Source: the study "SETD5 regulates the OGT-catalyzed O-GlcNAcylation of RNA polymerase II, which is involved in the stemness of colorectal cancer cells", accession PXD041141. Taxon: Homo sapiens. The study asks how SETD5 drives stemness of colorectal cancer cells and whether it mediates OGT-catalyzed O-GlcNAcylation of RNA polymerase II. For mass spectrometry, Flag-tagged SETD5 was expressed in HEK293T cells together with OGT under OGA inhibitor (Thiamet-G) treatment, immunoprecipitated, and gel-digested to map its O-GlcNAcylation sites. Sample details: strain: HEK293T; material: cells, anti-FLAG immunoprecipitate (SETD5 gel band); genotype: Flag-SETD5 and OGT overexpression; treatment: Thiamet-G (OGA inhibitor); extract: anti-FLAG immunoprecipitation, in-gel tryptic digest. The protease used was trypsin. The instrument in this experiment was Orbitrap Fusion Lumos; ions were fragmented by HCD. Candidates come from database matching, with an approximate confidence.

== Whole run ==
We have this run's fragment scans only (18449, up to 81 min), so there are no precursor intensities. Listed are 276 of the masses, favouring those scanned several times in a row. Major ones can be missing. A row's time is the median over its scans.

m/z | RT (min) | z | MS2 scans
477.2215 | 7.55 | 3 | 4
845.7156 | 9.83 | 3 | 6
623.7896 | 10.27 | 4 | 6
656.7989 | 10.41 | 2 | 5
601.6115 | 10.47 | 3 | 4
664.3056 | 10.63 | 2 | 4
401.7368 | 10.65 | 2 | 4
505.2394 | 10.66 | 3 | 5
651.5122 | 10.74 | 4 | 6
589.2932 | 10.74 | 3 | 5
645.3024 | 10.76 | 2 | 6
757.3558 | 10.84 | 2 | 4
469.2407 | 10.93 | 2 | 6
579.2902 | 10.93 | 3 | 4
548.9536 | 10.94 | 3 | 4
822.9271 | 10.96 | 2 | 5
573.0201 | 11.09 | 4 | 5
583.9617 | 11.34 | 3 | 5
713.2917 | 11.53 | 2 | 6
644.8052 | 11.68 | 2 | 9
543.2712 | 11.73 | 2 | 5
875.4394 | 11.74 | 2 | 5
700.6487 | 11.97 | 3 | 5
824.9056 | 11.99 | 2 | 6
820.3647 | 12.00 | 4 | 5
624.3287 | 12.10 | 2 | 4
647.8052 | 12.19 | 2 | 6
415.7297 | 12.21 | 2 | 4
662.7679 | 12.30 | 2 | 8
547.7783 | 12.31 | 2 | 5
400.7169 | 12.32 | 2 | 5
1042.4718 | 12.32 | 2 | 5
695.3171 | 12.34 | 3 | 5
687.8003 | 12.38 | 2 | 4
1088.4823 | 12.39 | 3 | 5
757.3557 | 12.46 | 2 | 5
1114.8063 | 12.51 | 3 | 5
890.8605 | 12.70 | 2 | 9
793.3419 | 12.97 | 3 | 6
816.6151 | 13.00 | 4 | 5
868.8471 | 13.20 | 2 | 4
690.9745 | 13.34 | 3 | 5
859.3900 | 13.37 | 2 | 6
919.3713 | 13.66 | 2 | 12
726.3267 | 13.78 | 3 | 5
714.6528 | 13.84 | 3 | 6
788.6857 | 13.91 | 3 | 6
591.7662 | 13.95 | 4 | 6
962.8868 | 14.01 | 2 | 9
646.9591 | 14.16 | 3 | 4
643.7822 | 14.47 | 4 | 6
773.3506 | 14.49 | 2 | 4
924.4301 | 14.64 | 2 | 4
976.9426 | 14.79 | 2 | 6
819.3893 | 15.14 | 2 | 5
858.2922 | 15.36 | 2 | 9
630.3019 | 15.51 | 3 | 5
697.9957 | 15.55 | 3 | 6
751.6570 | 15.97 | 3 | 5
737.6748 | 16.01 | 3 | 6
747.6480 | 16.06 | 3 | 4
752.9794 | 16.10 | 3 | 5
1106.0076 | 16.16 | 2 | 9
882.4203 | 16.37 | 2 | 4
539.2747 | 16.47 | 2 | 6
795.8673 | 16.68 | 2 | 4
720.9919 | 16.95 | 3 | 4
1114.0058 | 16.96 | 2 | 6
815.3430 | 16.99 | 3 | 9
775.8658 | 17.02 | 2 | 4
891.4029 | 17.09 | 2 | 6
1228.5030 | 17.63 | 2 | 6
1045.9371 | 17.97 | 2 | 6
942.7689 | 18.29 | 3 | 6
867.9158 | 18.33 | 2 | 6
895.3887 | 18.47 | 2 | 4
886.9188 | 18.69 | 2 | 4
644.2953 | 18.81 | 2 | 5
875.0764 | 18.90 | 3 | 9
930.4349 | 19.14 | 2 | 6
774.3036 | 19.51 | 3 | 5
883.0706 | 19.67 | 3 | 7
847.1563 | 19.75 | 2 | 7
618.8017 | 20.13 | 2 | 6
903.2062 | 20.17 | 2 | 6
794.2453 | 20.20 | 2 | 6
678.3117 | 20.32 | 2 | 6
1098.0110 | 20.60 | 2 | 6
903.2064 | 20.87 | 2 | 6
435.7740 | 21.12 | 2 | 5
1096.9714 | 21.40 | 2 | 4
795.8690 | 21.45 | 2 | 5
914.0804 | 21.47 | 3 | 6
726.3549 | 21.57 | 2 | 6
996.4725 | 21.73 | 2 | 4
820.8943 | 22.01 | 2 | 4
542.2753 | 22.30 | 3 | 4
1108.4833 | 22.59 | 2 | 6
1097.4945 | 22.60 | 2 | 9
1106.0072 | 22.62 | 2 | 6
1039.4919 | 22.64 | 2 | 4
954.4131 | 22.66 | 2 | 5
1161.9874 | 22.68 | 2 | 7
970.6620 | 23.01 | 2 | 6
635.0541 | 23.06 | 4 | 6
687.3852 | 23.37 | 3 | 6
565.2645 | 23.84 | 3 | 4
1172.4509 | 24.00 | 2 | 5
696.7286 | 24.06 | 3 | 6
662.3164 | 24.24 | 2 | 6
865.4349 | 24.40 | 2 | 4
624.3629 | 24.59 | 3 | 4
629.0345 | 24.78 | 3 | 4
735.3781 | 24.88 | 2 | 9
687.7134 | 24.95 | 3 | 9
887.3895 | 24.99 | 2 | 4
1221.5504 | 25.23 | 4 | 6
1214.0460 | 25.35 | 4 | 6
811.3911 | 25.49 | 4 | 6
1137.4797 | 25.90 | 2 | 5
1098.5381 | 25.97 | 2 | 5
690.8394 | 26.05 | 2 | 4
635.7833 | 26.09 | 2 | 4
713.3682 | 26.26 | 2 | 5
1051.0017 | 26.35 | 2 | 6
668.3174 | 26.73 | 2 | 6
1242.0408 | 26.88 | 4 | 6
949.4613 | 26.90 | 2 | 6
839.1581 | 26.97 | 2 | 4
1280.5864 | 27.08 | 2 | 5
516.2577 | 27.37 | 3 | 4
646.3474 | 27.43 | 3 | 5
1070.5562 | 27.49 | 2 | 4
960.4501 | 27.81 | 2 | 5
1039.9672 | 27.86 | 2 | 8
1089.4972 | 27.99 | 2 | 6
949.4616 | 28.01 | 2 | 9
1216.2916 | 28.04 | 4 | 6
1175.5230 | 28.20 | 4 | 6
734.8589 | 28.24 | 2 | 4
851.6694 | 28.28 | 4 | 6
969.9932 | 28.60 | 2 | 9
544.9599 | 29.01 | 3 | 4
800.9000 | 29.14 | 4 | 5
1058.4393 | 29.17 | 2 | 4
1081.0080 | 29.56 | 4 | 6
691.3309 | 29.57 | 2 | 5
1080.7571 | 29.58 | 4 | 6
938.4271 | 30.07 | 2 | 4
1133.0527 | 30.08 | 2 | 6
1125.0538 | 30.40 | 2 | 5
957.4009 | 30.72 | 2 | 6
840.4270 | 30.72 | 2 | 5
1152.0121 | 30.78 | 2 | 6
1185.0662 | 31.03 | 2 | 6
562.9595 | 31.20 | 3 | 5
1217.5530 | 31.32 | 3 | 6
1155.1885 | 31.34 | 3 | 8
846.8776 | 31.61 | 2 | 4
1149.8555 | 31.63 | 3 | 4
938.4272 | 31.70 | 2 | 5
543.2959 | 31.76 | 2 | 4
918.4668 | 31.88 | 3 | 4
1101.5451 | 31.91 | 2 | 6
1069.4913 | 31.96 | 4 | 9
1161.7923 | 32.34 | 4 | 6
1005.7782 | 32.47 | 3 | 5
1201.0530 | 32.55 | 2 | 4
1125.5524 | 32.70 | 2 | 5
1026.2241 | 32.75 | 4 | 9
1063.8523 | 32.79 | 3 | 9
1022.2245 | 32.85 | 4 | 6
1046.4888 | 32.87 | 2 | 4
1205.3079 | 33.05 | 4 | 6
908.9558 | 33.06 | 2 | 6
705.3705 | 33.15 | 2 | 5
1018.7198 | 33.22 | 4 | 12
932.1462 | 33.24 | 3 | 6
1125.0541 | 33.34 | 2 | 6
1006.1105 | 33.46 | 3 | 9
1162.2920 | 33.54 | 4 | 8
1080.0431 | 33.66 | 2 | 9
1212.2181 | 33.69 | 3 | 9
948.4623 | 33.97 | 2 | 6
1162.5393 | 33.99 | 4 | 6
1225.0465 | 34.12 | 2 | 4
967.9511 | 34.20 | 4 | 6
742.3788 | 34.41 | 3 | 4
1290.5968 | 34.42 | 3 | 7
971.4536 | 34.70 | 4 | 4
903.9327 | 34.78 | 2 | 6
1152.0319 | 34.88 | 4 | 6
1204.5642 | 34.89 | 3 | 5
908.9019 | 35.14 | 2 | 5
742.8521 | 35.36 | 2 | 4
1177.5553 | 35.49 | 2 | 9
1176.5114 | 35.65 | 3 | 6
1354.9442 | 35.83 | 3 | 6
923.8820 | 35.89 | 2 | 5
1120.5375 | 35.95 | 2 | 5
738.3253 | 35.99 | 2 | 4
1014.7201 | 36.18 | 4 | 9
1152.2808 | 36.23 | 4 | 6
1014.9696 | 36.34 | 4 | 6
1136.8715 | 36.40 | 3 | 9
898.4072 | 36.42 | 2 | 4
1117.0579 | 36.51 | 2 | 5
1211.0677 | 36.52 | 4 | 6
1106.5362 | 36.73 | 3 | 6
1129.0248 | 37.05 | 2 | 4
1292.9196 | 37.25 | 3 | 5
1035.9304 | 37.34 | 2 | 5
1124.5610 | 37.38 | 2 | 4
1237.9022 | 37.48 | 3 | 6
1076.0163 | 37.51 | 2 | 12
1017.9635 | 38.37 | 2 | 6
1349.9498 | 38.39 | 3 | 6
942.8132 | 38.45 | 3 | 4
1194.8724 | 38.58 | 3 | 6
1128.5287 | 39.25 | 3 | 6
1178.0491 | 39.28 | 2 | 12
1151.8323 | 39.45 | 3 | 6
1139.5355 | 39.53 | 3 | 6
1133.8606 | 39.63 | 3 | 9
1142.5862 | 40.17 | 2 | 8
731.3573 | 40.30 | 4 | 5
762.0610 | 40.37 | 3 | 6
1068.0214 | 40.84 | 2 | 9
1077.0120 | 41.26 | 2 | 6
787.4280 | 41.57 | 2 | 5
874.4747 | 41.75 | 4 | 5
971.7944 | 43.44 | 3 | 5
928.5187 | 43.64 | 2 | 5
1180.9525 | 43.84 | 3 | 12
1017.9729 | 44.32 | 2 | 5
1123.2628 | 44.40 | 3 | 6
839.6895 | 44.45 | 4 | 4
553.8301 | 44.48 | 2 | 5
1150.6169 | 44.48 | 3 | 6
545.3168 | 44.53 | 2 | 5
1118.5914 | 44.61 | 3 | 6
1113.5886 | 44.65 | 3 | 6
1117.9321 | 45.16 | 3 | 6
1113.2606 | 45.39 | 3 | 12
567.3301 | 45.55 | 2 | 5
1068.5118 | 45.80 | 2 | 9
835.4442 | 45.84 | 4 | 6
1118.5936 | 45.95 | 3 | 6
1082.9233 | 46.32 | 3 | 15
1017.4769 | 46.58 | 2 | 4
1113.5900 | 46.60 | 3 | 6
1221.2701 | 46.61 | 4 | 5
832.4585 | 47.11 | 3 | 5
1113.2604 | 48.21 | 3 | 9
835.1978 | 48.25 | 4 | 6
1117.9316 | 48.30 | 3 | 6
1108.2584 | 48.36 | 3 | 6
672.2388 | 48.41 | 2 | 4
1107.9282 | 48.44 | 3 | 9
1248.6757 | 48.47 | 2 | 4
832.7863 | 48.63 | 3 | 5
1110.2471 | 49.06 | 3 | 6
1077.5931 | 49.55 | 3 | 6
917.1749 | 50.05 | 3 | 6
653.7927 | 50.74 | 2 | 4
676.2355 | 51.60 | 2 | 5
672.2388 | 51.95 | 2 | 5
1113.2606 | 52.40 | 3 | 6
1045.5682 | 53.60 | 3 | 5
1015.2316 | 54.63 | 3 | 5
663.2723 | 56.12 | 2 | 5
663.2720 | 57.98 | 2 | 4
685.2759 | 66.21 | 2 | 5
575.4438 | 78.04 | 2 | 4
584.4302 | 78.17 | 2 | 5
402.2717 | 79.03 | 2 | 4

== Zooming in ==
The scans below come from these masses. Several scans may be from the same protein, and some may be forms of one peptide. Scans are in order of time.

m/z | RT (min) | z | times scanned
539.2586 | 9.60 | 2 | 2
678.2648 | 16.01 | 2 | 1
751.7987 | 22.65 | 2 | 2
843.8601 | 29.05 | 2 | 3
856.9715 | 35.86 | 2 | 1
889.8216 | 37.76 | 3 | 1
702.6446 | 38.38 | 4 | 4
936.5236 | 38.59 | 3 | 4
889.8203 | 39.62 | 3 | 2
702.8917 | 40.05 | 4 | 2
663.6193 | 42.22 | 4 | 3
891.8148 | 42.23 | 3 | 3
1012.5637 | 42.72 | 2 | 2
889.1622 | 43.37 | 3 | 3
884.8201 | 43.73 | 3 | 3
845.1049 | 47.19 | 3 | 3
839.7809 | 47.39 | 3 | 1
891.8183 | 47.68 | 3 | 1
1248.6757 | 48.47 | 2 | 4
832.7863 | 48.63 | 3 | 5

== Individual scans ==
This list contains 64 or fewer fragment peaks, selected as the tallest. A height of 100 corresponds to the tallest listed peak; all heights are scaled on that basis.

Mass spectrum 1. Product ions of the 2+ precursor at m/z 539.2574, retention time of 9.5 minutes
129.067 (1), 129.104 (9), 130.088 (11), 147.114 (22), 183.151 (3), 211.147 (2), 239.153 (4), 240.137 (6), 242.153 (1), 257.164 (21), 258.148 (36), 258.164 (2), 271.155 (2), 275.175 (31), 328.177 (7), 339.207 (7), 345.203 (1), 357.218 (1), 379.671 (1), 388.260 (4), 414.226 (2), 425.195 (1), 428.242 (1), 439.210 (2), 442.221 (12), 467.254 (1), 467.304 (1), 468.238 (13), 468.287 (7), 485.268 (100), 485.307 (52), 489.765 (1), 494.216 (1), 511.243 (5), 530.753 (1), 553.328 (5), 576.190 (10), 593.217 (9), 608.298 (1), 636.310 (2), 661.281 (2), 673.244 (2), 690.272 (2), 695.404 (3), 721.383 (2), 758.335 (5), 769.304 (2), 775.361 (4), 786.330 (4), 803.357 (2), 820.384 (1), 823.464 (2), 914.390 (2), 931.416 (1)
Call: GNRNC[Trioxidation]PIQK
How sure: 0.90
Fragment annotation: 258.148 = y2-NH3; 275.175 = y2; 147.114 = y1; 257.164 = y2-H2O; 442.221 = b4; 130.088 = y1-NH3; 576.190 = b5-NH3; 593.217 = b5; 129.104 = y1-H2O; 339.207 = internal PIQ; 328.177 = b3; 468.287 = y4-NH3; 775.361 = a7; 388.260 = y3; 786.330 = b7-NH3; 183.151 = internal PI-CO; 803.357 = b7; 414.226 = a4; 211.147 = internal PI; 636.310 = y5; 914.390 = b8-NH3; 673.244 = b6-NH3; 271.155 = internal NR; 690.272 = b6; 467.304 = y4-H2O; 530.753 = precursor-NH3++; 931.416 = b8; 425.195 = b4-NH3; 242.153 = internal IQ

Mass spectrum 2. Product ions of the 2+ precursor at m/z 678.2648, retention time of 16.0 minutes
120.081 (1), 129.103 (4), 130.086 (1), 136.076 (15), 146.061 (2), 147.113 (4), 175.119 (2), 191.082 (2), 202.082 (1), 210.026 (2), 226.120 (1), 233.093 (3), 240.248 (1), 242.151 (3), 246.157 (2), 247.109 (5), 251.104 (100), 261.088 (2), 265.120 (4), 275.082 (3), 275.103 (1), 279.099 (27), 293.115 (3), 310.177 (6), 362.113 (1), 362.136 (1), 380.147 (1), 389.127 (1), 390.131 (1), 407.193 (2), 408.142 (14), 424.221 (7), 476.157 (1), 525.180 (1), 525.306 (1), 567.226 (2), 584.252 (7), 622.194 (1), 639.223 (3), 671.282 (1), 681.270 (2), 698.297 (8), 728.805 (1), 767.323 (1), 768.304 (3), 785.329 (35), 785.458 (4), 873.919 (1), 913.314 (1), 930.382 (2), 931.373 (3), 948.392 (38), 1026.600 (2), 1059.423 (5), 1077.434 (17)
Call: DYEYSNC[Carbamidomethyl]NYK
How sure: 0.99
Fragment annotation: 251.104 = a2; 948.392 = y7; 785.329 = y6; 279.099 = b2; 1077.434 = y8; 136.076 = immonium Y; 408.142 = b3; 698.297 = y5; 584.252 = y4; 424.221 = y3; 310.177 = y2; 1059.423 = y8-H2O; 147.113 = y1; 265.120 = internal YE-CO; 129.103 = y1-H2O; 293.115 = internal YE; 275.082 = internal NC[Carbamidomethyl]; 768.304 = y6-NH3; 931.373 = y7-NH3; 567.226 = y4-NH3; 407.193 = y3-NH3; 930.382 = y7-H2O; 681.270 = y5-NH3; 261.088 = b2-H2O; 275.103 = internal YE-H2O; 130.086 = y1-NH3; 476.157 = internal SNC[Carbamidomethyl]N; 380.147 = a3; 390.131 = b3-H2O; 362.113 = internal SNC[Carbamidomethyl]; 389.127 = internal NC[Carbamidomethyl]N; 202.082 = internal SN; 525.180 = internal YSNC[Carbamidomethyl]; 767.323 = y6-H2O

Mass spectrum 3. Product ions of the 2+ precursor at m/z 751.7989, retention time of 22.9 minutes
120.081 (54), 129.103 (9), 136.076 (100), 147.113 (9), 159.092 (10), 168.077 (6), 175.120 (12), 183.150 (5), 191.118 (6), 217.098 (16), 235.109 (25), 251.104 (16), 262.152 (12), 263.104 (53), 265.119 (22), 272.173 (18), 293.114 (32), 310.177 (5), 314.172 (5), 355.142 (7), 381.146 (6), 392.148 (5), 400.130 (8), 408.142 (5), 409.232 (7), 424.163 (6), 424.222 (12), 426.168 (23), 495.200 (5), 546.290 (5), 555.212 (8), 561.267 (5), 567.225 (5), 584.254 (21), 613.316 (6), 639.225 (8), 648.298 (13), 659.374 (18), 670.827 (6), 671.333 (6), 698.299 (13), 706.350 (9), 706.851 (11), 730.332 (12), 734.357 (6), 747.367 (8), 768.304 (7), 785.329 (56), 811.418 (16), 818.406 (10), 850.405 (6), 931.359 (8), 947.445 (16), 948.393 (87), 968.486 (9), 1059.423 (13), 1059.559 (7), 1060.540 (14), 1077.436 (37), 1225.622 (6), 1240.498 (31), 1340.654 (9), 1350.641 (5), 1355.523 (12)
Compared with scan 2, this peptide measures about 147.07 Da heavier. The peaks in common include scan 2's y1, y2, y3, y4, y5, y6, y7 and y8. Shifted by that mass: scan 2's b2 to 426.168 (b3 here), b3 to 555.212 (b4 here).
Call: FDYEYSNC[Carbamidomethyl]NYK
How sure: 0.99
Fragment annotation: 136.076 = immonium Y; 948.393 = y7; 785.329 = y6; 120.081 = immonium F; 263.104 = b2; 1077.436 = y8; 293.114 = internal YE; 1240.498 = y9; 235.109 = a2; 426.168 = b3; 265.119 = internal YE-CO; 584.254 = y4; 251.104 = internal YS; 698.299 = y5; 1059.423 = y8-H2O; 1355.523 = y10; 424.222 = y3; 147.113 = y1; 129.103 = y1-H2O; 931.359 = y7-NH3; 555.212 = b4; 768.304 = y6-NH3; 310.177 = y2; 408.142 = internal DYE; 567.225 = y4-NH3

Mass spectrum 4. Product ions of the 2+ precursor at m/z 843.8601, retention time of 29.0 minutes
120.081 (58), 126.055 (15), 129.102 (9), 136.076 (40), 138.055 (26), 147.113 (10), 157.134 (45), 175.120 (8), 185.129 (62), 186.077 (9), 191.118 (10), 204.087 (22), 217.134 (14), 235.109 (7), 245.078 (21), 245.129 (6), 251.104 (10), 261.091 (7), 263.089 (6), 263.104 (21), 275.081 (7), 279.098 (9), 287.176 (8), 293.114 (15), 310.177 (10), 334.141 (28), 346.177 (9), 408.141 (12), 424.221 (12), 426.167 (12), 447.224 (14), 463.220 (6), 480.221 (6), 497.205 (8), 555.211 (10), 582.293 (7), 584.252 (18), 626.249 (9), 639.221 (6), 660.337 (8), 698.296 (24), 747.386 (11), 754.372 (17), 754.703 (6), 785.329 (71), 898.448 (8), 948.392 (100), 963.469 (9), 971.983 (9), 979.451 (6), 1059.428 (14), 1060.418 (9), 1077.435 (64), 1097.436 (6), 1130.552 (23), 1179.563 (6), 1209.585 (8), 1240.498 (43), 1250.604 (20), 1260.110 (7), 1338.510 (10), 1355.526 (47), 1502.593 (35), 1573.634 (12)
Compared with scan 3, this peptide measures about 184.12 Da heavier. The peaks in common include scan 3's y3, y4, y5, y6, y7, y8, y9 and y10. Moved by the same mass: scan 3's b2 to 447.224 (b4 here).
Call: IAFDYEYSNC[Carbamidomethyl]NYK
How sure: 0.99
Fragment annotation: 948.392 = y7; 785.329 = y6; 1077.435 = y8; 185.129 = b2; 120.081 = immonium F; 1355.526 = y10; 157.134 = a2; 1240.498 = y9; 136.076 = immonium Y; 1502.593 = y11; 334.141 = internal AFD; 698.296 = y5; 263.104 = internal FD; 584.252 = y4; 293.114 = internal YE; 1059.428 = y8-H2O; 447.224 = b4; 426.167 = internal FDY; 408.141 = internal DYE; 424.221 = y3; 1573.634 = y12; 251.104 = internal YS; 555.211 = internal FDYE; 147.113 = y1; 310.177 = y2; 1338.510 = y10-NH3; 279.098 = internal DY; 1060.418 = y8-NH3; 129.102 = y1-H2O; 497.205 = internal AFDY; 275.081 = internal NC[Carbamidomethyl]; 235.109 = internal FD-CO

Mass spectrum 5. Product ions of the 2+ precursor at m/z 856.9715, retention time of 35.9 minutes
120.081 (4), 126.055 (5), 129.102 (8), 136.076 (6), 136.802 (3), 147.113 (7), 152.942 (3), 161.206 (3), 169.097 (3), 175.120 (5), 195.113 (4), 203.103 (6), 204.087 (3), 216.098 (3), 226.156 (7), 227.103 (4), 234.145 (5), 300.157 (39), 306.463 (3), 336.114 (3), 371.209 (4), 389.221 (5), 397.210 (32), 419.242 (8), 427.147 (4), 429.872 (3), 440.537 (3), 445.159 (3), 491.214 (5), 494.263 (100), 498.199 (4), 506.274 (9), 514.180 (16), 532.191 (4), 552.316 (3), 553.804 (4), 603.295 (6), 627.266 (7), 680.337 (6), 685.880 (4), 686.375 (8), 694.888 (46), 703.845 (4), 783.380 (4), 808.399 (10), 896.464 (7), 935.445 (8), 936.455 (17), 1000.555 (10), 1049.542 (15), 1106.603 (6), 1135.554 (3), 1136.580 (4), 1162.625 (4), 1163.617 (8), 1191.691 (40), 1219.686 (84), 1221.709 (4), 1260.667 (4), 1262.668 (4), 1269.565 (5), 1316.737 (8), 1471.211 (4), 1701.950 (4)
Call: RNPNATELPLLPPPPS
How sure: 0.90
Fragment annotation: 494.263 = y5; 1219.686 = b11; 1191.691 = a11; 300.157 = y3; 397.210 = y4; 1316.737 = b12; 896.464 = b8; 203.103 = y2; 1106.603 = b10; 389.221 = internal PPPP; 195.113 = internal PP; 783.380 = b7; 553.804 = b10++

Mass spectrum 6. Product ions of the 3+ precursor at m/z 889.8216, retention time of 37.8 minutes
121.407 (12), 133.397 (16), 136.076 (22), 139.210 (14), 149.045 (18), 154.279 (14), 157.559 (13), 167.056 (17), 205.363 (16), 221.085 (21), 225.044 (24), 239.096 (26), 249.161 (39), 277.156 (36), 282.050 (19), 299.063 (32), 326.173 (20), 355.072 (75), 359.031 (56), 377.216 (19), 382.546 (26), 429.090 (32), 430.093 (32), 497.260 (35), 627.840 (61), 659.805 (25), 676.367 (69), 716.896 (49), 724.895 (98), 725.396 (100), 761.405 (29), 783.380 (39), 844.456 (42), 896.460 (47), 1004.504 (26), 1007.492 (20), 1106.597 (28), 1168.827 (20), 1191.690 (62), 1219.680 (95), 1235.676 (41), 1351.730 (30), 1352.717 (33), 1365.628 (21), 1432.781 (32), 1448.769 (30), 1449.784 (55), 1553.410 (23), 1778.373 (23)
Call: RNPNATELPLLPPP[Oxidation]PSLPTIGAETR
How sure: 0.20
Close rivals: RNPNATELPLLPPPP[Oxidation]SLPTIGAETR (0.20)
Too few site-determining ions to place the modification firmly.
Fragment annotation for the leading candidate: 725.396 = y14++ isotope; 724.895 = y14++; 1219.680 = b11; 676.367 = y13++; 1191.690 = a11; 627.840 = y12++; 896.460 = b8; 844.456 = y8; 783.380 = b7; 497.260 = b9++; 1448.769 = y14; 1351.730 = y13; 1106.597 = b10

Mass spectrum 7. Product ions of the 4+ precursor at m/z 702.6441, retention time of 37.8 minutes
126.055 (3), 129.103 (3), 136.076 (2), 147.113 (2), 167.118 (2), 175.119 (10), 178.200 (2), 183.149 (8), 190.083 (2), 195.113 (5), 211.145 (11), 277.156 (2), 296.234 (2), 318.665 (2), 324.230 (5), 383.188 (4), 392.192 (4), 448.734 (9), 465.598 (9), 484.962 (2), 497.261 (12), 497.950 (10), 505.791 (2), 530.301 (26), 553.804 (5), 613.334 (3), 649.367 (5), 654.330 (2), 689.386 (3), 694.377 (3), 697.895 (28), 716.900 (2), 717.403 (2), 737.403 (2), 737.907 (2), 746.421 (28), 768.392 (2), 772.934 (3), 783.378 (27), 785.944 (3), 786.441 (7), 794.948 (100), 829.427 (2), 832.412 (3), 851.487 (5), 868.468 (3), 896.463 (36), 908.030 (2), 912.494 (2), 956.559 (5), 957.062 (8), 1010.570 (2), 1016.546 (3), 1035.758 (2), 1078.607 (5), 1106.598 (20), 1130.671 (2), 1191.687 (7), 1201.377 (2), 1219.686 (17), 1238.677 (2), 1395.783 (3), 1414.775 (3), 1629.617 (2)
Compared with scan 5, the neutral mass is about 1094.62 Da heavier. The peaks in common include that scan's b7, b8, b10, b10++ and b11.
Call: RNPNATELPLLPPPPSLPTIGAETRR
How sure: 0.90
Fragment annotation: 794.948 = y15++; 896.463 = b8; 746.421 = y14++; 697.895 = y13++; 783.378 = b7; 530.301 = y15+++; 1106.598 = b10; 1219.686 = b11; 497.261 = b9++; 211.145 = internal LP; 175.119 = y1; 497.950 = y14+++; 465.598 = y13+++; 448.734 = b8++; 957.062 = y18++ isotope; 183.149 = internal LP-CO; 1191.687 = a11; 786.441 = y15-NH3++; 195.113 = internal PP; 324.230 = internal LPL; 649.367 = y12++; 851.487 = y16++; 553.804 = b10++; 1078.607 = a10; 956.559 = y18++; 383.188 = b7-H2O++; 392.192 = b7++; 689.386 = y13-NH3++; 1395.783 = b13-H2O; 785.944 = y15-H2O++; 868.468 = a8; 654.330 = b6; 737.907 = y14-NH3++; 908.030 = y17++; 318.665 = b6-H2O++; 167.118 = internal PP-CO

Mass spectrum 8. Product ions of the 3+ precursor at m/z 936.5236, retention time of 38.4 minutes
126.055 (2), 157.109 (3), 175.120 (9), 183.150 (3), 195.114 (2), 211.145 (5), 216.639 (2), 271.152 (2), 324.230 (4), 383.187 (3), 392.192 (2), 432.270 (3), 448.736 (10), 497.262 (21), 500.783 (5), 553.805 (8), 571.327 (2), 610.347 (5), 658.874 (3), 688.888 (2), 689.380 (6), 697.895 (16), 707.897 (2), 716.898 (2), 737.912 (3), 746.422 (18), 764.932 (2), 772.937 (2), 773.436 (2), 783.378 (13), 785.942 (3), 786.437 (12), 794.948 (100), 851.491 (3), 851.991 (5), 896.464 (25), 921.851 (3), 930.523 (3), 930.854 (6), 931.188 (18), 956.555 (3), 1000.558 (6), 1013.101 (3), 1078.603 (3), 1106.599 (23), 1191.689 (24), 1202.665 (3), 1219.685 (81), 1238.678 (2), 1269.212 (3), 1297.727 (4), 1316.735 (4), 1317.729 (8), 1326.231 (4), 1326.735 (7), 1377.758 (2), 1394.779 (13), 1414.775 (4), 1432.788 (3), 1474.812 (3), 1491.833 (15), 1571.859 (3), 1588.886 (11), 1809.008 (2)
Same neutral mass as scan 7, at another charge. The peaks in common include scan 7's b10++, b11, y1, y13++, y14++, y15++, y16++ and y18++.
Call: RNPNATELPLLPPPPSLPTIGAETRR
How sure: 0.99
Fragment annotation: 794.948 = y15++; 1219.685 = b11; 896.464 = b8; 1191.689 = a11; 1106.599 = b10; 497.262 = b9++; 931.188 = precursor-NH3+++ isotope; 746.422 = y14++; 697.895 = y13++; 1491.833 = y14; 783.378 = b7; 1394.779 = y13; 786.437 = y15-NH3++; 1588.886 = y15; 448.736 = b8++; 175.120 = y1; 553.805 = b10++; 1317.729 = y25-NH3++; 1326.735 = y25++ isotope; 930.854 = precursor-NH3+++; 1000.558 = y9; 500.783 = y9++; 211.145 = internal LP; 610.347 = b11++; 851.991 = y16++ isotope; 1326.231 = y25++; 324.230 = internal LPL; 1297.727 = y12; 1316.735 = b12; 737.912 = y14-NH3++; 851.491 = y16++; 183.150 = internal LP-CO; 383.187 = b7-H2O++; 658.874 = b12++; 1078.603 = a10; 930.523 = precursor-H2O+++; 1013.101 = y19++; 785.942 = y15-H2O++; 956.555 = y18++; 1474.812 = y14-NH3; 1202.665 = b11-NH3; 1269.212 = y24++; 1571.859 = y15-NH3; 432.270 = y3; 157.109 = y1-H2O; 195.114 = internal PP; 271.152 = b2; 1377.758 = y13-NH3; 392.192 = b7++; 688.888 = y13-H2O++; 216.639 = y3++

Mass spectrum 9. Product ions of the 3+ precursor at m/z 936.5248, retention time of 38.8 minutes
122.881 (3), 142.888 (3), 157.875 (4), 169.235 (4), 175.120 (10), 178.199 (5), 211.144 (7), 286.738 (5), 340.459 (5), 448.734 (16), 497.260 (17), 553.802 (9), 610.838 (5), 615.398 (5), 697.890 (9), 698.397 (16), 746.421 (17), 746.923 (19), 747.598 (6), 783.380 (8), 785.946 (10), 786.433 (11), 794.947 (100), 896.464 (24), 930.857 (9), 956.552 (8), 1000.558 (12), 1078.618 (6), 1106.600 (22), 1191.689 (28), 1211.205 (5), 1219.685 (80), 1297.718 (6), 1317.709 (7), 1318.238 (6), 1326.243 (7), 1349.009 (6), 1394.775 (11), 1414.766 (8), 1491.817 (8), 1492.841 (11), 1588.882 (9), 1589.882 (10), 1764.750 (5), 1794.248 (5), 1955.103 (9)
The same precursor as scan 8 and at about the same time. Shared peaks include that scan's y13, y13++, y14, y14++, y15, y15++, y18++ and y25++.
Call: RNPNATELPLLPPPPSLPTIGAETRR
How sure: 0.90
Fragment annotation: 794.947 = y15++; 1219.685 = b11; 1191.689 = a11; 896.464 = b8; 1106.600 = b10; 746.923 = b14-H2O++; 746.421 = y14++; 497.260 = b9++; 698.397 = b13-H2O++; 448.734 = b8++; 1000.558 = y9; 786.433 = y15-NH3++; 1492.841 = b14-H2O; 1394.775 = y13; 1589.882 = b15-H2O; 175.120 = y1; 785.946 = y15-H2O++; 697.890 = y13++; 1588.882 = y15; 930.857 = precursor-NH3+++; 553.802 = b10++; 1491.817 = y14; 783.380 = b7; 956.552 = y18++; 1326.243 = y25++; 1317.709 = y25-NH3++; 211.144 = internal LP; 1297.718 = y12

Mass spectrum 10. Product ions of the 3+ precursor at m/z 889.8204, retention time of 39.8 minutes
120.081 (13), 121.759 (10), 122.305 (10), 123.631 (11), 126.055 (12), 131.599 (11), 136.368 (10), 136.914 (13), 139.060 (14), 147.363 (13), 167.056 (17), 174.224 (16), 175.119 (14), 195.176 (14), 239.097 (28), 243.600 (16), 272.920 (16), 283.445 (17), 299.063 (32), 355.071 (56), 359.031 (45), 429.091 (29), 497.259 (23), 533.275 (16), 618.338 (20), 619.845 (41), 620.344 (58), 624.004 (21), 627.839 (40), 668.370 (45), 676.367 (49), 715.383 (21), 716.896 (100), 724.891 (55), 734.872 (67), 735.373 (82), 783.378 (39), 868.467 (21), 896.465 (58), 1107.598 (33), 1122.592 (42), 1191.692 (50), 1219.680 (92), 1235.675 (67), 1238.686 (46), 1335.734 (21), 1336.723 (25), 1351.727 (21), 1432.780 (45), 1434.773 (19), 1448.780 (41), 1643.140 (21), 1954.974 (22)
Call: RNPNATELP[Oxidation]LLPPPPSLPTIGAETR
How sure: 0.35
Fragment annotation: 716.896 = y14++; 1235.675 = b11; 620.344 = y12++ isotope; 896.465 = b8; 1238.686 = y12; 1432.780 = y14; 668.370 = y13++; 1122.592 = b10; 619.845 = y12++; 783.378 = b7; 1335.734 = y13; 715.383 = b13++; 868.467 = a8; 618.338 = b11++; 533.275 = y5; 175.119 = y1

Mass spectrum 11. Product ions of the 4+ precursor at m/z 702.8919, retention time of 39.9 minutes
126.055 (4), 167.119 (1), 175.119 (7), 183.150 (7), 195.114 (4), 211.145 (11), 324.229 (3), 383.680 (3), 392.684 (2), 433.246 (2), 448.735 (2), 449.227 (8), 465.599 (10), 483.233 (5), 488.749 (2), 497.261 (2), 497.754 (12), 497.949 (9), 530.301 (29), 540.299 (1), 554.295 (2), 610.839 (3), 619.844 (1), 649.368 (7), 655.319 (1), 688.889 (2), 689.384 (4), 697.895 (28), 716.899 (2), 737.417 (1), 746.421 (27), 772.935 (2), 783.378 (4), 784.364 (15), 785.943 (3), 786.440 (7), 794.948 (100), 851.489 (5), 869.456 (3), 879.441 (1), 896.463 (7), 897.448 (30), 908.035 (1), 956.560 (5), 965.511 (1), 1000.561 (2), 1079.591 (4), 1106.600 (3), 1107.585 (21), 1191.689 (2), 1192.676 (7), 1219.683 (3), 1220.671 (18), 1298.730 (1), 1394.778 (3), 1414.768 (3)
Compared with scan 9, this peptide measures about 0.99 Da heavier. The peaks in common include that scan's y1, y9, y13, y13++, y14++, y15++ and y18++. Moved by the same mass, divided by the ion's charge: scan 9's b7 to 784.364, b8 to 897.448, b8++ to 449.227, b9++ to 497.754, b10 to 1107.585.
Call: RNPN[Deamidated]ATELPLLPPPPSLPTIGAETRR
How sure: 0.55
Close rivals: RN[Deamidated]PNATELPLLPPPPSLPTIGAETRR (0.30)
Too few site-determining ions to place the modification firmly.
Fragment annotation for the leading candidate: 794.948 = y15++; 897.448 = b8; 530.301 = y15+++; 697.895 = y13++; 746.421 = y14++; 1107.585 = b10; 1220.671 = b11; 784.364 = b7; 497.754 = b9++; 211.145 = internal LP; 465.599 = y13+++; 497.949 = y14+++; 449.227 = b8++; 175.119 = y1; 183.150 = internal LP-CO; 649.368 = y12++; 1192.676 = a11; 786.440 = y15-NH3++; 851.489 = y16++; 483.233 = b4; 956.560 = y18++; 1079.591 = a10; 195.114 = internal PP; 689.384 = y13-NH3++; 785.943 = y15-H2O++; 869.456 = a8; 1414.768 = b13; 383.680 = b7-H2O++; 1394.778 = y13; 324.229 = internal LPL; 610.839 = b11++; 688.889 = y13-H2O++; 392.684 = b7++; 554.295 = b10++; 1000.561 = y9; 433.246 = y12+++; 488.749 = b9-H2O++; 908.035 = y17++; 737.417 = y14-H2O++; 167.119 = internal PP-CO; 655.319 = b6; 879.441 = b8-H2O

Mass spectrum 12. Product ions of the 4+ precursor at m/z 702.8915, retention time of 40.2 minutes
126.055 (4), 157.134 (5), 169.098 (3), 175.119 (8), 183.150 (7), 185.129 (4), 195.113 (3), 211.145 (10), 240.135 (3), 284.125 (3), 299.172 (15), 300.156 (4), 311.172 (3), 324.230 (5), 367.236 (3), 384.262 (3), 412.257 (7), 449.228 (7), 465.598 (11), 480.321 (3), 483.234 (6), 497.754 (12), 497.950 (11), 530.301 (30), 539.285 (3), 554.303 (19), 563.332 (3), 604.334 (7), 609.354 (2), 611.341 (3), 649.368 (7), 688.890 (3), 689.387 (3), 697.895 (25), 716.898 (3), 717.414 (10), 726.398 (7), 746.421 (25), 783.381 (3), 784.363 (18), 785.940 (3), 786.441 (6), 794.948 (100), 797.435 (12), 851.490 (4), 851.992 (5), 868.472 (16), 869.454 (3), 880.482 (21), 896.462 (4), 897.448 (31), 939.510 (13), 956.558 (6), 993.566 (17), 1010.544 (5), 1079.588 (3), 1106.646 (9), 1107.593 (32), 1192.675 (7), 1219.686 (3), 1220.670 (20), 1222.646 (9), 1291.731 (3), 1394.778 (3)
Compared with scan 9, this peptide measures about 0.98 Da heavier. The peaks in common include scan 9's y1, y13, y13++, y14++, y15++ and y18++. Moved by the same mass, divided by the ion's charge: that scan's b7 to 784.363, b8 to 897.448, b8++ to 449.228, b9++ to 497.754, b10 to 1107.593.
Call: RNPN[Deamidated]ATELPLLPPPPSLPTIGAETRR
How sure: 0.55
Close rivals: RN[Deamidated]PNATELPLLPPPPSLPTIGAETRR (0.30)
Too few site-determining ions to place the modification firmly.
Fragment annotation for the leading candidate: 794.948 = y15++; 1107.593 = b10; 897.448 = b8; 530.301 = y15+++; 697.895 = y13++; 746.421 = y14++; 1220.670 = b11; 784.363 = b7; 497.754 = b9++; 497.950 = y14+++; 465.598 = y13+++; 211.145 = internal LP; 175.119 = y1; 449.228 = b8++; 183.150 = internal LP-CO; 649.368 = y12++; 1192.675 = a11; 786.441 = y15-NH3++; 956.558 = y18++; 483.234 = b4; 851.992 = y16++ isotope; 324.230 = internal LPL; 851.490 = y16++; 785.940 = y15-H2O++; 869.454 = a8; 195.113 = internal PP; 1394.778 = y13; 689.387 = y13-NH3++; 688.890 = y13-H2O++; 284.125 = internal PN[Deamidated]A; 1079.588 = a10

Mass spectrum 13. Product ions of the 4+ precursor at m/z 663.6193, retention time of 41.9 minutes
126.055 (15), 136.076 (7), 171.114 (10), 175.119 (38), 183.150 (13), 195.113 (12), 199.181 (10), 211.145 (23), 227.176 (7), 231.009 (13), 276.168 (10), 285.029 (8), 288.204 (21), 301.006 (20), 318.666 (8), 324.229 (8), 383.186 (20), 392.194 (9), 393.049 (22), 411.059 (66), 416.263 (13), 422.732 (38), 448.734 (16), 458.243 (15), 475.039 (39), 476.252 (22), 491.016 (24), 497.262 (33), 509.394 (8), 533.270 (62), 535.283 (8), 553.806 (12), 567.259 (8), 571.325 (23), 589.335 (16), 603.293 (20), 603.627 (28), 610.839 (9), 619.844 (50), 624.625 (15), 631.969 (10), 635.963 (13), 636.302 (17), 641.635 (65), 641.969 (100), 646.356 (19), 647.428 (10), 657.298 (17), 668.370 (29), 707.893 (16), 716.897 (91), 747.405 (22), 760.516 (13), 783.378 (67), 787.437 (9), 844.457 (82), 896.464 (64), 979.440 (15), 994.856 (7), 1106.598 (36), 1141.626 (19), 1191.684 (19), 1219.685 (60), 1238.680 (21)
Compared with scan 7, this peptide measures about 156.10 Da lighter. Recurring here: that scan's b7++, b8, b8++, b9++, b10, b10++, b11 and y1. Shifted by that mass, divided by the ion's charge: that scan's y13++ to 619.844 (y12++ here), y14++ to 668.370 (y13++ here), y15++ to 716.897 (y14++ here).
Call: RNPNATELPLLPPPPSLPTIGAETR
How sure: 0.99
Fragment annotation: 716.897 = y14++; 844.457 = y8; 783.378 = b7; 896.464 = b8; 533.270 = y5; 1219.685 = b11; 619.844 = y12++; 175.119 = y1; 422.732 = y8++; 1106.598 = b10; 497.262 = b9++; 668.370 = y13++; 211.145 = internal LP; 476.252 = y4; 747.405 = y7; 1238.680 = y12; 383.186 = b7-H2O++; 646.356 = y6; 1191.684 = a11; 1141.626 = y11; 448.734 = b8++; 707.893 = y14-H2O++; 589.335 = internal PPPPSL; 458.243 = y4-H2O; 183.150 = internal LP-CO; 553.806 = b10++; 195.113 = internal PP; 276.168 = y2; 199.181 = internal LL-CO; 171.114 = internal IG; 610.839 = y12-H2O++; 392.194 = b7++; 318.666 = b6-H2O++; 324.229 = internal LPL; 227.176 = internal LL

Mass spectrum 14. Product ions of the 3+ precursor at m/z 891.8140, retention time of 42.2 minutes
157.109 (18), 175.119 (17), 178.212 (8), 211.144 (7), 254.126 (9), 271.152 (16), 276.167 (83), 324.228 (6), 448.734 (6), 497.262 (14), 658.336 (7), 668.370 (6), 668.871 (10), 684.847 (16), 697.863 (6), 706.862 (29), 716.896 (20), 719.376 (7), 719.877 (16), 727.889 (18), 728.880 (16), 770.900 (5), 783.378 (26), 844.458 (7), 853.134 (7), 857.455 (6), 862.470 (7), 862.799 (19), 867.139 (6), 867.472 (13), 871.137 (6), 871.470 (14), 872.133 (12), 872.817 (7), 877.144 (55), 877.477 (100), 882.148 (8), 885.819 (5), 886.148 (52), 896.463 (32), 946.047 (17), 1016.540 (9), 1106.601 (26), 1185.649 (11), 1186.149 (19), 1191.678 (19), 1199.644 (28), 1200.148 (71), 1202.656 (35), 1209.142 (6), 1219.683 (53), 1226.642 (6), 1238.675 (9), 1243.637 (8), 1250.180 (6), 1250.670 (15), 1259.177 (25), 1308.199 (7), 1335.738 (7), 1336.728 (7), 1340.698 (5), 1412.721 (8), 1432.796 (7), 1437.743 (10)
Call: no confident match

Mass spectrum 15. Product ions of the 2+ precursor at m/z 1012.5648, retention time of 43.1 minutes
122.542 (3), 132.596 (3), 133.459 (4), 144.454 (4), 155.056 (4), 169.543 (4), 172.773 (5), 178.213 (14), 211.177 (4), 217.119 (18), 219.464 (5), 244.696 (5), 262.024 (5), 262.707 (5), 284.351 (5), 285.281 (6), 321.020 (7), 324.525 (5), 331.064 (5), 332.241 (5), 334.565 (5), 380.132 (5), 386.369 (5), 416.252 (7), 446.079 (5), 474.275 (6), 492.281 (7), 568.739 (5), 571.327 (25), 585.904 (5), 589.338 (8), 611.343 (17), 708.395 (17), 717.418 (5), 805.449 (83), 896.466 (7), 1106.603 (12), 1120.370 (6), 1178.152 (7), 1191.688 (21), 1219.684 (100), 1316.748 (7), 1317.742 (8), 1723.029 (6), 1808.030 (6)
Compared with scan 5, this peptide measures about 311.19 Da heavier. The peaks in common include scan 5's b8, b10, b11 and b12. Shifted by that mass: that scan's y3 to 611.343 (y6 here), y4 to 708.395 (y7 here), y5 to 805.449 (y8 here).
Call: RNPNATELPLLPPPPSLPT
How sure: 0.90
Fragment annotation: 1219.684 = b11; 805.449 = y8; 1191.688 = a11; 217.119 = y2; 708.395 = y7; 611.343 = y6; 1106.603 = b10; 589.338 = internal PPPPSL; 1317.742 = b12 isotope; 896.466 = b8; 1316.748 = b12; 492.281 = internal PPPSL; 1808.030 = b17

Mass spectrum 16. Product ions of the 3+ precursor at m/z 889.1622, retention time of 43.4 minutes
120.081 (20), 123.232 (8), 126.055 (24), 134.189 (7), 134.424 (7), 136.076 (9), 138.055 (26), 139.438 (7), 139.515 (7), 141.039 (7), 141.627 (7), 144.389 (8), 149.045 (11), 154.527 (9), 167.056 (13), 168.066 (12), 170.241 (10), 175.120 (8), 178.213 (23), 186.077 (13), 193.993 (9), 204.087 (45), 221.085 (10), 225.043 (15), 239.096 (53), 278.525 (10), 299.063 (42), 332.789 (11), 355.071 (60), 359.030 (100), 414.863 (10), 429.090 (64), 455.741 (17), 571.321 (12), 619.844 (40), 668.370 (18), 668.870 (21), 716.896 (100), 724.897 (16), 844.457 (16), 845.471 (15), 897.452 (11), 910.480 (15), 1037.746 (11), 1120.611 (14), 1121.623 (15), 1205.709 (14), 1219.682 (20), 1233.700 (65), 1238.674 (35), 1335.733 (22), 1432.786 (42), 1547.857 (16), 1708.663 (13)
Call: R[Methyl]NPNATELPLLPPPPSLPTIGAETR
How sure: 0.25
Close rivals: RNPNATE[Methyl]LPLLPPPPSLPTIGAETR (0.10)
Too few site-determining ions to place the modification firmly.
Fragment annotation for the leading candidate: 716.896 = y14++; 1233.700 = b11; 1432.786 = y14; 619.844 = y12++; 1238.674 = y12; 1335.733 = y13; 668.870 = y13++ isotope; 668.370 = y13++; 455.741 = b8++; 844.457 = y8; 910.480 = b8; 1121.623 = b10 isotope; 1120.611 = b10; 1205.709 = a11; 571.321 = y11++; 175.120 = y1

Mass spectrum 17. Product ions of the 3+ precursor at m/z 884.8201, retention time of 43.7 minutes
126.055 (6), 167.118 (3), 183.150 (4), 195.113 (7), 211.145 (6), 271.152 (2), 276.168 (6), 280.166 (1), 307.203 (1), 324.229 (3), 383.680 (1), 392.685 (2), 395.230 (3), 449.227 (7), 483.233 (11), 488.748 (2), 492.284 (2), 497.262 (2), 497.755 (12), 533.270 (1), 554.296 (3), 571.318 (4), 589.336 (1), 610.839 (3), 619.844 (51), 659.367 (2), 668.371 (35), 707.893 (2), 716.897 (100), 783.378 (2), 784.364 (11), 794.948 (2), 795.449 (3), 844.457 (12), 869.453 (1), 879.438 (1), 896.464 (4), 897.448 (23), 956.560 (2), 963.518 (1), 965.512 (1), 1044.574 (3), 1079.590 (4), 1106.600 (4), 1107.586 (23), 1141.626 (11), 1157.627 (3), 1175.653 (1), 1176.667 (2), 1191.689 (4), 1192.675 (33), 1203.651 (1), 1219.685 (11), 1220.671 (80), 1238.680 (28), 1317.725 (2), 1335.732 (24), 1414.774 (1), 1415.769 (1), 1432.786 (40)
Relative to scan 13, the neutral mass is about 0.99 Da heavier. The peaks in common include scan 13's y2, y5, y8, y11, y12, y12++, y13++ and y14++. Shifted by that mass, divided by the ion's charge: scan 13's b7 to 784.364, b7++ to 392.685, b8 to 897.448, b8++ to 449.227, b9++ to 497.755.
Call: RNPN[Deamidated]ATELPLLPPPPSLPTIGAETR
How sure: 0.90
Close rivals: RN[Deamidated]PNATELPLLPPPPSLPTIGAETR (0.10)
Too few site-determining ions to place the modification firmly.
Fragment annotation for the leading candidate: 716.897 = y14++; 1220.671 = b11; 619.844 = y12++; 1432.786 = y14; 668.371 = y13++; 1192.675 = a11; 1238.680 = y12; 1335.732 = y13; 897.448 = b8; 1107.586 = b10; 844.457 = y8; 497.755 = b9++; 1141.626 = y11; 784.364 = b7; 483.233 = b4; 449.227 = b8++; 195.113 = internal PP; 211.145 = internal LP; 276.168 = y2; 1079.590 = a10; 183.150 = internal LP-CO; 571.318 = y11++; 324.229 = internal LPL; 554.296 = b10++; 167.118 = internal PP-CO; 1044.574 = y10; 610.839 = b11++; 395.230 = internal PPSL; 1317.725 = b12; 488.748 = b9-H2O++; 392.685 = b7++; 271.152 = b2; 659.367 = b12++; 492.284 = internal PPPSL; 707.893 = b13++; 869.453 = a8; 383.680 = b7-H2O++; 533.270 = y5; 589.336 = internal PPPPSL; 1203.651 = b11-NH3; 1415.769 = y14-NH3; 879.438 = b8-H2O; 1414.774 = b13

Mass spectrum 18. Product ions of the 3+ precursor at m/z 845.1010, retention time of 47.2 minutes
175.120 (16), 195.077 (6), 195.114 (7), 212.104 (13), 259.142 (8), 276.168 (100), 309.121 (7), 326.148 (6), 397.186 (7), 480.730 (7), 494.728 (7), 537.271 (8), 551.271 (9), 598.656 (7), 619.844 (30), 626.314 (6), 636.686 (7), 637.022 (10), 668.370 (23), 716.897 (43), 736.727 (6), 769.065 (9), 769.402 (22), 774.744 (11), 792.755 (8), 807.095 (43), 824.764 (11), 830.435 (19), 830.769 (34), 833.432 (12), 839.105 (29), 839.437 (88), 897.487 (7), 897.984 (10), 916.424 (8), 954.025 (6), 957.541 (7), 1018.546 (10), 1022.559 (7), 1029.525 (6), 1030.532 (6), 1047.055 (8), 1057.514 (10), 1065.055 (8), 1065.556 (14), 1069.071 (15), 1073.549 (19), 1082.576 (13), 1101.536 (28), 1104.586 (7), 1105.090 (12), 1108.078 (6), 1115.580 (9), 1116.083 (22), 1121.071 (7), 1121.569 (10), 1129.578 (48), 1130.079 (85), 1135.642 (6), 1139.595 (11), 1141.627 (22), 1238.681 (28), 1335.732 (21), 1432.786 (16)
Call: no confident match

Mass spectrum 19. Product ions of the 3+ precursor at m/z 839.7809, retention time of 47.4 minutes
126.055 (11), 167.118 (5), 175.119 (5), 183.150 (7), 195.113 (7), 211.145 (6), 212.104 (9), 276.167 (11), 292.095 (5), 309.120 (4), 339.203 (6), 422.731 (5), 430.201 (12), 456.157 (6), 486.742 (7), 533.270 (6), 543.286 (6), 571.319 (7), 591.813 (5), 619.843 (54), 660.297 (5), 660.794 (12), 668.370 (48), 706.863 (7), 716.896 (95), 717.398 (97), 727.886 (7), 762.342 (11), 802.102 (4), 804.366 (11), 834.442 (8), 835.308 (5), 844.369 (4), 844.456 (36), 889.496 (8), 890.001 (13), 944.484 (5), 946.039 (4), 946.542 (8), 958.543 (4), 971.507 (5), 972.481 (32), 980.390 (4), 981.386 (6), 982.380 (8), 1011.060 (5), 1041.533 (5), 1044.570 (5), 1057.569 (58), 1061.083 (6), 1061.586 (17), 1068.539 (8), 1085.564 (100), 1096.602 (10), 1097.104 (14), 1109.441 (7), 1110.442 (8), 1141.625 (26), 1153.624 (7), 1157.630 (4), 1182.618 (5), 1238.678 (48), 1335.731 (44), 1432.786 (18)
Compared with scan 13, this peptide measures about 134.13 Da lighter. The peaks in common include that scan's y5, y8, y8++, y11, y12, y12++, y13++ and y14++. Shifted by that mass: that scan's b8 to 762.342 (b7 here), b10 to 972.481 (b9 here), b11 to 1085.564 (b10 here).
Call: NPNATELPLLPPPPSLPTIGAETR, carrying a sodium ion in place of a proton (+21.982 Da) at an undetermined site
How sure: 0.90
Fragment annotation: 1085.564 = b10; 717.398 = y14++ isotope; 716.896 = y14++; 1057.569 = a10; 619.843 = y12++; 668.370 = y13++; 1238.678 = y12; 1335.731 = y13; 844.456 = y8; 972.481 = b9; 1141.625 = y11; 1432.786 = y14; 1097.104 = y21++ isotope; 762.342 = b7; 276.167 = y2; 1096.602 = y21++; 212.104 = b2; 1068.539 = b10-NH3; 571.319 = y11++; 183.150 = internal LP-CO; 195.113 = internal PP; 1153.624 = y22++; 211.145 = internal LP; 533.270 = y5; 1061.083 = y20++; 944.484 = a9; 1044.570 = y10; 1182.618 = b11; 175.119 = y1; 167.118 = internal PP-CO; 422.731 = y8++; 309.120 = b3-NH3

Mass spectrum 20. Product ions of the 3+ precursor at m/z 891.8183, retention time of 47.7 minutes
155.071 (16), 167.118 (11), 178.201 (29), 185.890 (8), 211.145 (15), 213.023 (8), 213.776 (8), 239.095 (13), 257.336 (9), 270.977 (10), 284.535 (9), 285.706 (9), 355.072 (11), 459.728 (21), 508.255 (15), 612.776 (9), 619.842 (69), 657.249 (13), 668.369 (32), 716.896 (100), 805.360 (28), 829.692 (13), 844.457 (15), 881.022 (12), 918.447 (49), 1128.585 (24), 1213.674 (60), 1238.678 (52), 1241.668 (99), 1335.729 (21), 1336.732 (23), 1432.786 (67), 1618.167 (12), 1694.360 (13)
Call: RNPNATELPLLPPPPSLPTIGAETR, carrying a sodium ion in place of a proton (+21.982 Da) at an undetermined site
How sure: 0.40
Fragment annotation: 716.896 = y14++; 1241.668 = b11; 619.842 = y12++; 1432.786 = y14; 1213.674 = a11; 1238.678 = y12; 918.447 = b8; 668.369 = y13++; 805.360 = b7; 1128.585 = b10; 1336.732 = y13 isotope; 459.728 = b8++; 1335.729 = y13; 211.145 = internal LP; 508.255 = b9++; 844.457 = y8

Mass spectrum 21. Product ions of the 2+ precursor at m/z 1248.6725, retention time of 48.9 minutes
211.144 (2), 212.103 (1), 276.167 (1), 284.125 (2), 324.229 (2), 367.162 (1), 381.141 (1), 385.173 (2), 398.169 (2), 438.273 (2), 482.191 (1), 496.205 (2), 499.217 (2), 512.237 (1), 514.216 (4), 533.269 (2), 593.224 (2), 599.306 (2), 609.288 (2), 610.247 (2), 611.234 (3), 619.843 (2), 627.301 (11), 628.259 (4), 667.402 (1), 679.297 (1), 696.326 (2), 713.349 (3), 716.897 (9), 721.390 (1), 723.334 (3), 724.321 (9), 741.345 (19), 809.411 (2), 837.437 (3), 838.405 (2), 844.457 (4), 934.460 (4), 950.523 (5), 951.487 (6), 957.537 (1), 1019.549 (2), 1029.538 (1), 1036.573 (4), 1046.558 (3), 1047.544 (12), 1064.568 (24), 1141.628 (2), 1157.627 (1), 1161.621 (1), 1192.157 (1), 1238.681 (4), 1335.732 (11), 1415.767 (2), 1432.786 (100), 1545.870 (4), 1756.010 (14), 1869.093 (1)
Against scan 17, the neutral mass is about 156.11 Da lighter. Shared peaks include scan 17's y5, y8, y11, y12, y12++, y13, y14 and y14++. Shifted by that mass: scan 17's b7 to 628.259 (b6 here), b8 to 741.345 (b7 here), b10 to 951.487 (b9 here), b11 to 1064.568 (b10 here), b12 to 1161.621 (b11 here).
Call: NPN[Deamidated]ATELPLLPPPPSLPTIGAETR
How sure: 0.95
Fragment annotation: 1432.786 = y14; 1064.568 = b10; 741.345 = b7; 1756.010 = y17; 1047.544 = b10-NH3; 1335.732 = y13; 627.301 = internal PN[Deamidated]ATEL; 724.321 = b7-NH3; 716.897 = y14++; 951.487 = b9; 844.457 = y8; 1238.681 = y12; 1545.870 = y15; 1036.573 = a10; 934.460 = b9-NH3; 628.259 = b6; 514.216 = internal PN[Deamidated]ATE; 611.234 = b6-NH3; 1046.558 = b10-H2O; 723.334 = b7-H2O; 713.349 = a7; 385.173 = internal PN[Deamidated]AT; 398.169 = b4; 1415.767 = y14-NH3; 499.217 = b5; 533.269 = y5; 610.247 = b6-H2O; 619.843 = y12++; 1141.628 = y11; 324.229 = internal LPL; 284.125 = internal PN[Deamidated]A; 211.144 = internal LP; 838.405 = b8; 482.191 = b5-NH3; 381.141 = b4-NH3; 1869.093 = y18; 276.167 = y2; 1161.621 = b11; 212.103 = b2; 957.537 = y9

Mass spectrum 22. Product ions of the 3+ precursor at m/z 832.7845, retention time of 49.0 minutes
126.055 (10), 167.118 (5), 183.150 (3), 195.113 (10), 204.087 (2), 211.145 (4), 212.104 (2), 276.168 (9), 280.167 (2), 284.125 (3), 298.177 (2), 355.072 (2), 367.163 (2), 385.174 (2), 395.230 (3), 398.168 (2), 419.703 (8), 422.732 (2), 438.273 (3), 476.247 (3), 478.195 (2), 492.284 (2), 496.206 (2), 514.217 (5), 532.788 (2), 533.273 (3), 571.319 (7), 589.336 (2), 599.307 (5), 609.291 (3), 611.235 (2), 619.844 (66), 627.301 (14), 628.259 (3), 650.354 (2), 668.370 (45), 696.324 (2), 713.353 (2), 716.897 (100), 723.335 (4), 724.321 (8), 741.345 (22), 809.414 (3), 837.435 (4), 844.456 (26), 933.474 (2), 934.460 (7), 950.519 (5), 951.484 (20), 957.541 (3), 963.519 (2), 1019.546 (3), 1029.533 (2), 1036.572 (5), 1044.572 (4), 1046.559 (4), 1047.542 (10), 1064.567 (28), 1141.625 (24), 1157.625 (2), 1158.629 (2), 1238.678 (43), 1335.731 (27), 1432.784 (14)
The same neutral mass as scan 21, in a different charge state and at about the same time. Shared peaks include scan 21's y8, y9, y11, y12, y12++, y13, y14 and y14++.
Call: NPN[Deamidated]ATELPLLPPPPSLPTIGAETR
How sure: 0.95
Fragment annotation: 716.897 = y14++; 619.844 = y12++; 668.370 = y13++; 1238.678 = y12; 1064.567 = b10; 1335.731 = y13; 844.456 = y8; 1141.625 = y11; 741.345 = b7; 951.484 = b9; 1432.784 = y14; 627.301 = internal PN[Deamidated]ATEL; 195.113 = internal PP; 1047.542 = b10-NH3; 276.168 = y2; 724.321 = b7-NH3; 934.460 = b9-NH3; 571.319 = y11++; 167.118 = internal PP-CO; 1036.572 = a10; 514.217 = internal PN[Deamidated]ATE; 1046.559 = b10-H2O; 1044.572 = y10; 211.145 = internal LP; 723.335 = b7-H2O; 476.247 = y4; 395.230 = internal PPSL; 628.259 = b6; 183.150 = internal LP-CO; 284.125 = internal PN[Deamidated]A; 957.541 = y9; 533.273 = y5; 611.235 = b6-NH3; 589.336 = internal PPPPSL; 385.174 = internal PN[Deamidated]AT; 280.167 = internal PSL-H2O; 933.474 = b9-H2O; 422.732 = y8++; 298.177 = internal PSL; 492.284 = internal PPPSL; 398.168 = b4; 212.104 = b2; 713.353 = a7

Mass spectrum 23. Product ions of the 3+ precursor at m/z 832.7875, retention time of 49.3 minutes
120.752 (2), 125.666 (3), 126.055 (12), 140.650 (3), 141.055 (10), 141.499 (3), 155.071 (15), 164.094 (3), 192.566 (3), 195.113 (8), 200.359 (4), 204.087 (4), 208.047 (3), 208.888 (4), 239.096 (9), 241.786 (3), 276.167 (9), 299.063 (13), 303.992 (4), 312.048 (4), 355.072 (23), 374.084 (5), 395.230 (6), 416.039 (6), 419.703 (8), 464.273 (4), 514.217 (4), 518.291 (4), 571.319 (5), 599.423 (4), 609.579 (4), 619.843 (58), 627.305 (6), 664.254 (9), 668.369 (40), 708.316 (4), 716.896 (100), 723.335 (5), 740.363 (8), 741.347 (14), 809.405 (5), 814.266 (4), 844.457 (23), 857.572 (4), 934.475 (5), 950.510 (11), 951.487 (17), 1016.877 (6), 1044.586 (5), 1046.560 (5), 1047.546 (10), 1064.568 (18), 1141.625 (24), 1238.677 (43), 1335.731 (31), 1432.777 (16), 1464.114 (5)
Same precursor as scan 22 and at about the same time. The peaks in common include that scan's y11, y11++, y12, y12++, y13, y13++, y14 and y14++.
Call: NPN[Deamidated]ATELPLLPPPPSLPTIGAETR
How sure: 0.60
Close rivals: N[Deamidated]PNATELPLLPPPPSLPTIGAETR (0.20)
Too few site-determining ions to place the modification firmly.
Fragment annotation for the leading candidate: 716.896 = y14++; 619.843 = y12++; 1238.677 = y12; 668.369 = y13++; 1335.731 = y13; 1141.625 = y11; 844.457 = y8; 1064.568 = b10; 951.487 = b9; 1432.777 = y14; 741.347 = b7; 1047.546 = b10-NH3; 276.167 = y2; 195.113 = internal PP; 627.305 = internal PN[Deamidated]ATEL; 395.230 = internal PPSL; 723.335 = b7-H2O; 571.319 = y11++; 1046.560 = b10-H2O; 514.217 = internal PN[Deamidated]ATE

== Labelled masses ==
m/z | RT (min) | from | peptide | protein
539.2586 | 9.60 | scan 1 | GNRNC[Trioxidation]PIQK | SETD5
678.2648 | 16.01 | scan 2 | DYEYSNC[Carbamidomethyl]NYK | SETD5
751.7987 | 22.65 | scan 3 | FDYEYSNC[Carbamidomethyl]NYK | SETD5
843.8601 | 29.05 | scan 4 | IAFDYEYSNC[Carbamidomethyl]NYK | SETD5
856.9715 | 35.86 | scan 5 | RNPNATELPLLPPPPS | SETD5
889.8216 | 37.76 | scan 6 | RNPNATELPLLPPP[Oxidation]PSLPTIGAETR (only a guess) | SETD5, if the peptide is right
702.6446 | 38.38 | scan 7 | RNPNATELPLLPPPPSLPTIGAETRR | SETD5
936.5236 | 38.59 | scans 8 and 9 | RNPNATELPLLPPPPSLPTIGAETRR | SETD5
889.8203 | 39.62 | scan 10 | RNPNATELP[Oxidation]LLPPPPSLPTIGAETR (only a guess) | SETD5, if the peptide is right
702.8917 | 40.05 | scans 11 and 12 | RNPN[Deamidated]ATELPLLPPPPSLPTIGAETRR (site uncertain) | SETD5
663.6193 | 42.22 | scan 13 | RNPNATELPLLPPPPSLPTIGAETR | SETD5
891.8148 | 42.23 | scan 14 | unknown | -
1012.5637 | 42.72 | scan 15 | RNPNATELPLLPPPPSLPT | SETD5
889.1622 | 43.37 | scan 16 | R[Methyl]NPNATELPLLPPPPSLPTIGAETR (only a guess) | SETD5, if the peptide is right
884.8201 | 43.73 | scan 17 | RNPN[Deamidated]ATELPLLPPPPSLPTIGAETR (site uncertain) | SETD5
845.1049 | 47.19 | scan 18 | unknown | -
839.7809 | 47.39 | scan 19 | NPNATELPLLPPPPSLPTIGAETR, carrying a sodium ion in place of a proton (+21.982 Da) at an undetermined site | SETD5
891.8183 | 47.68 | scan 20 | RNPNATELPLLPPPPSLPTIGAETR plus a sodium ion in place of a proton (+21.982 Da), site not determined (only a guess) | SETD5, if the peptide is right
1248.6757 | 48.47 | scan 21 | NPN[Deamidated]ATELPLLPPPPSLPTIGAETR | SETD5
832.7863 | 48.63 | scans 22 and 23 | NPN[Deamidated]ATELPLLPPPPSLPTIGAETR | SETD5

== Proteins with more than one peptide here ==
- Scans 1, 2, 3, 4, 5, 7, 8, 9, 11, 12, 13, 15, 17, 19, 21, 22 and 23: 9 peptides of Histone-lysine N-methyltransferase SETD5 (SETD5, Q9C0A6). These scans cover residues 387-399 and 407-441 of its 1442 residues. Scans 6, 10, 16 and 20 may belong here too.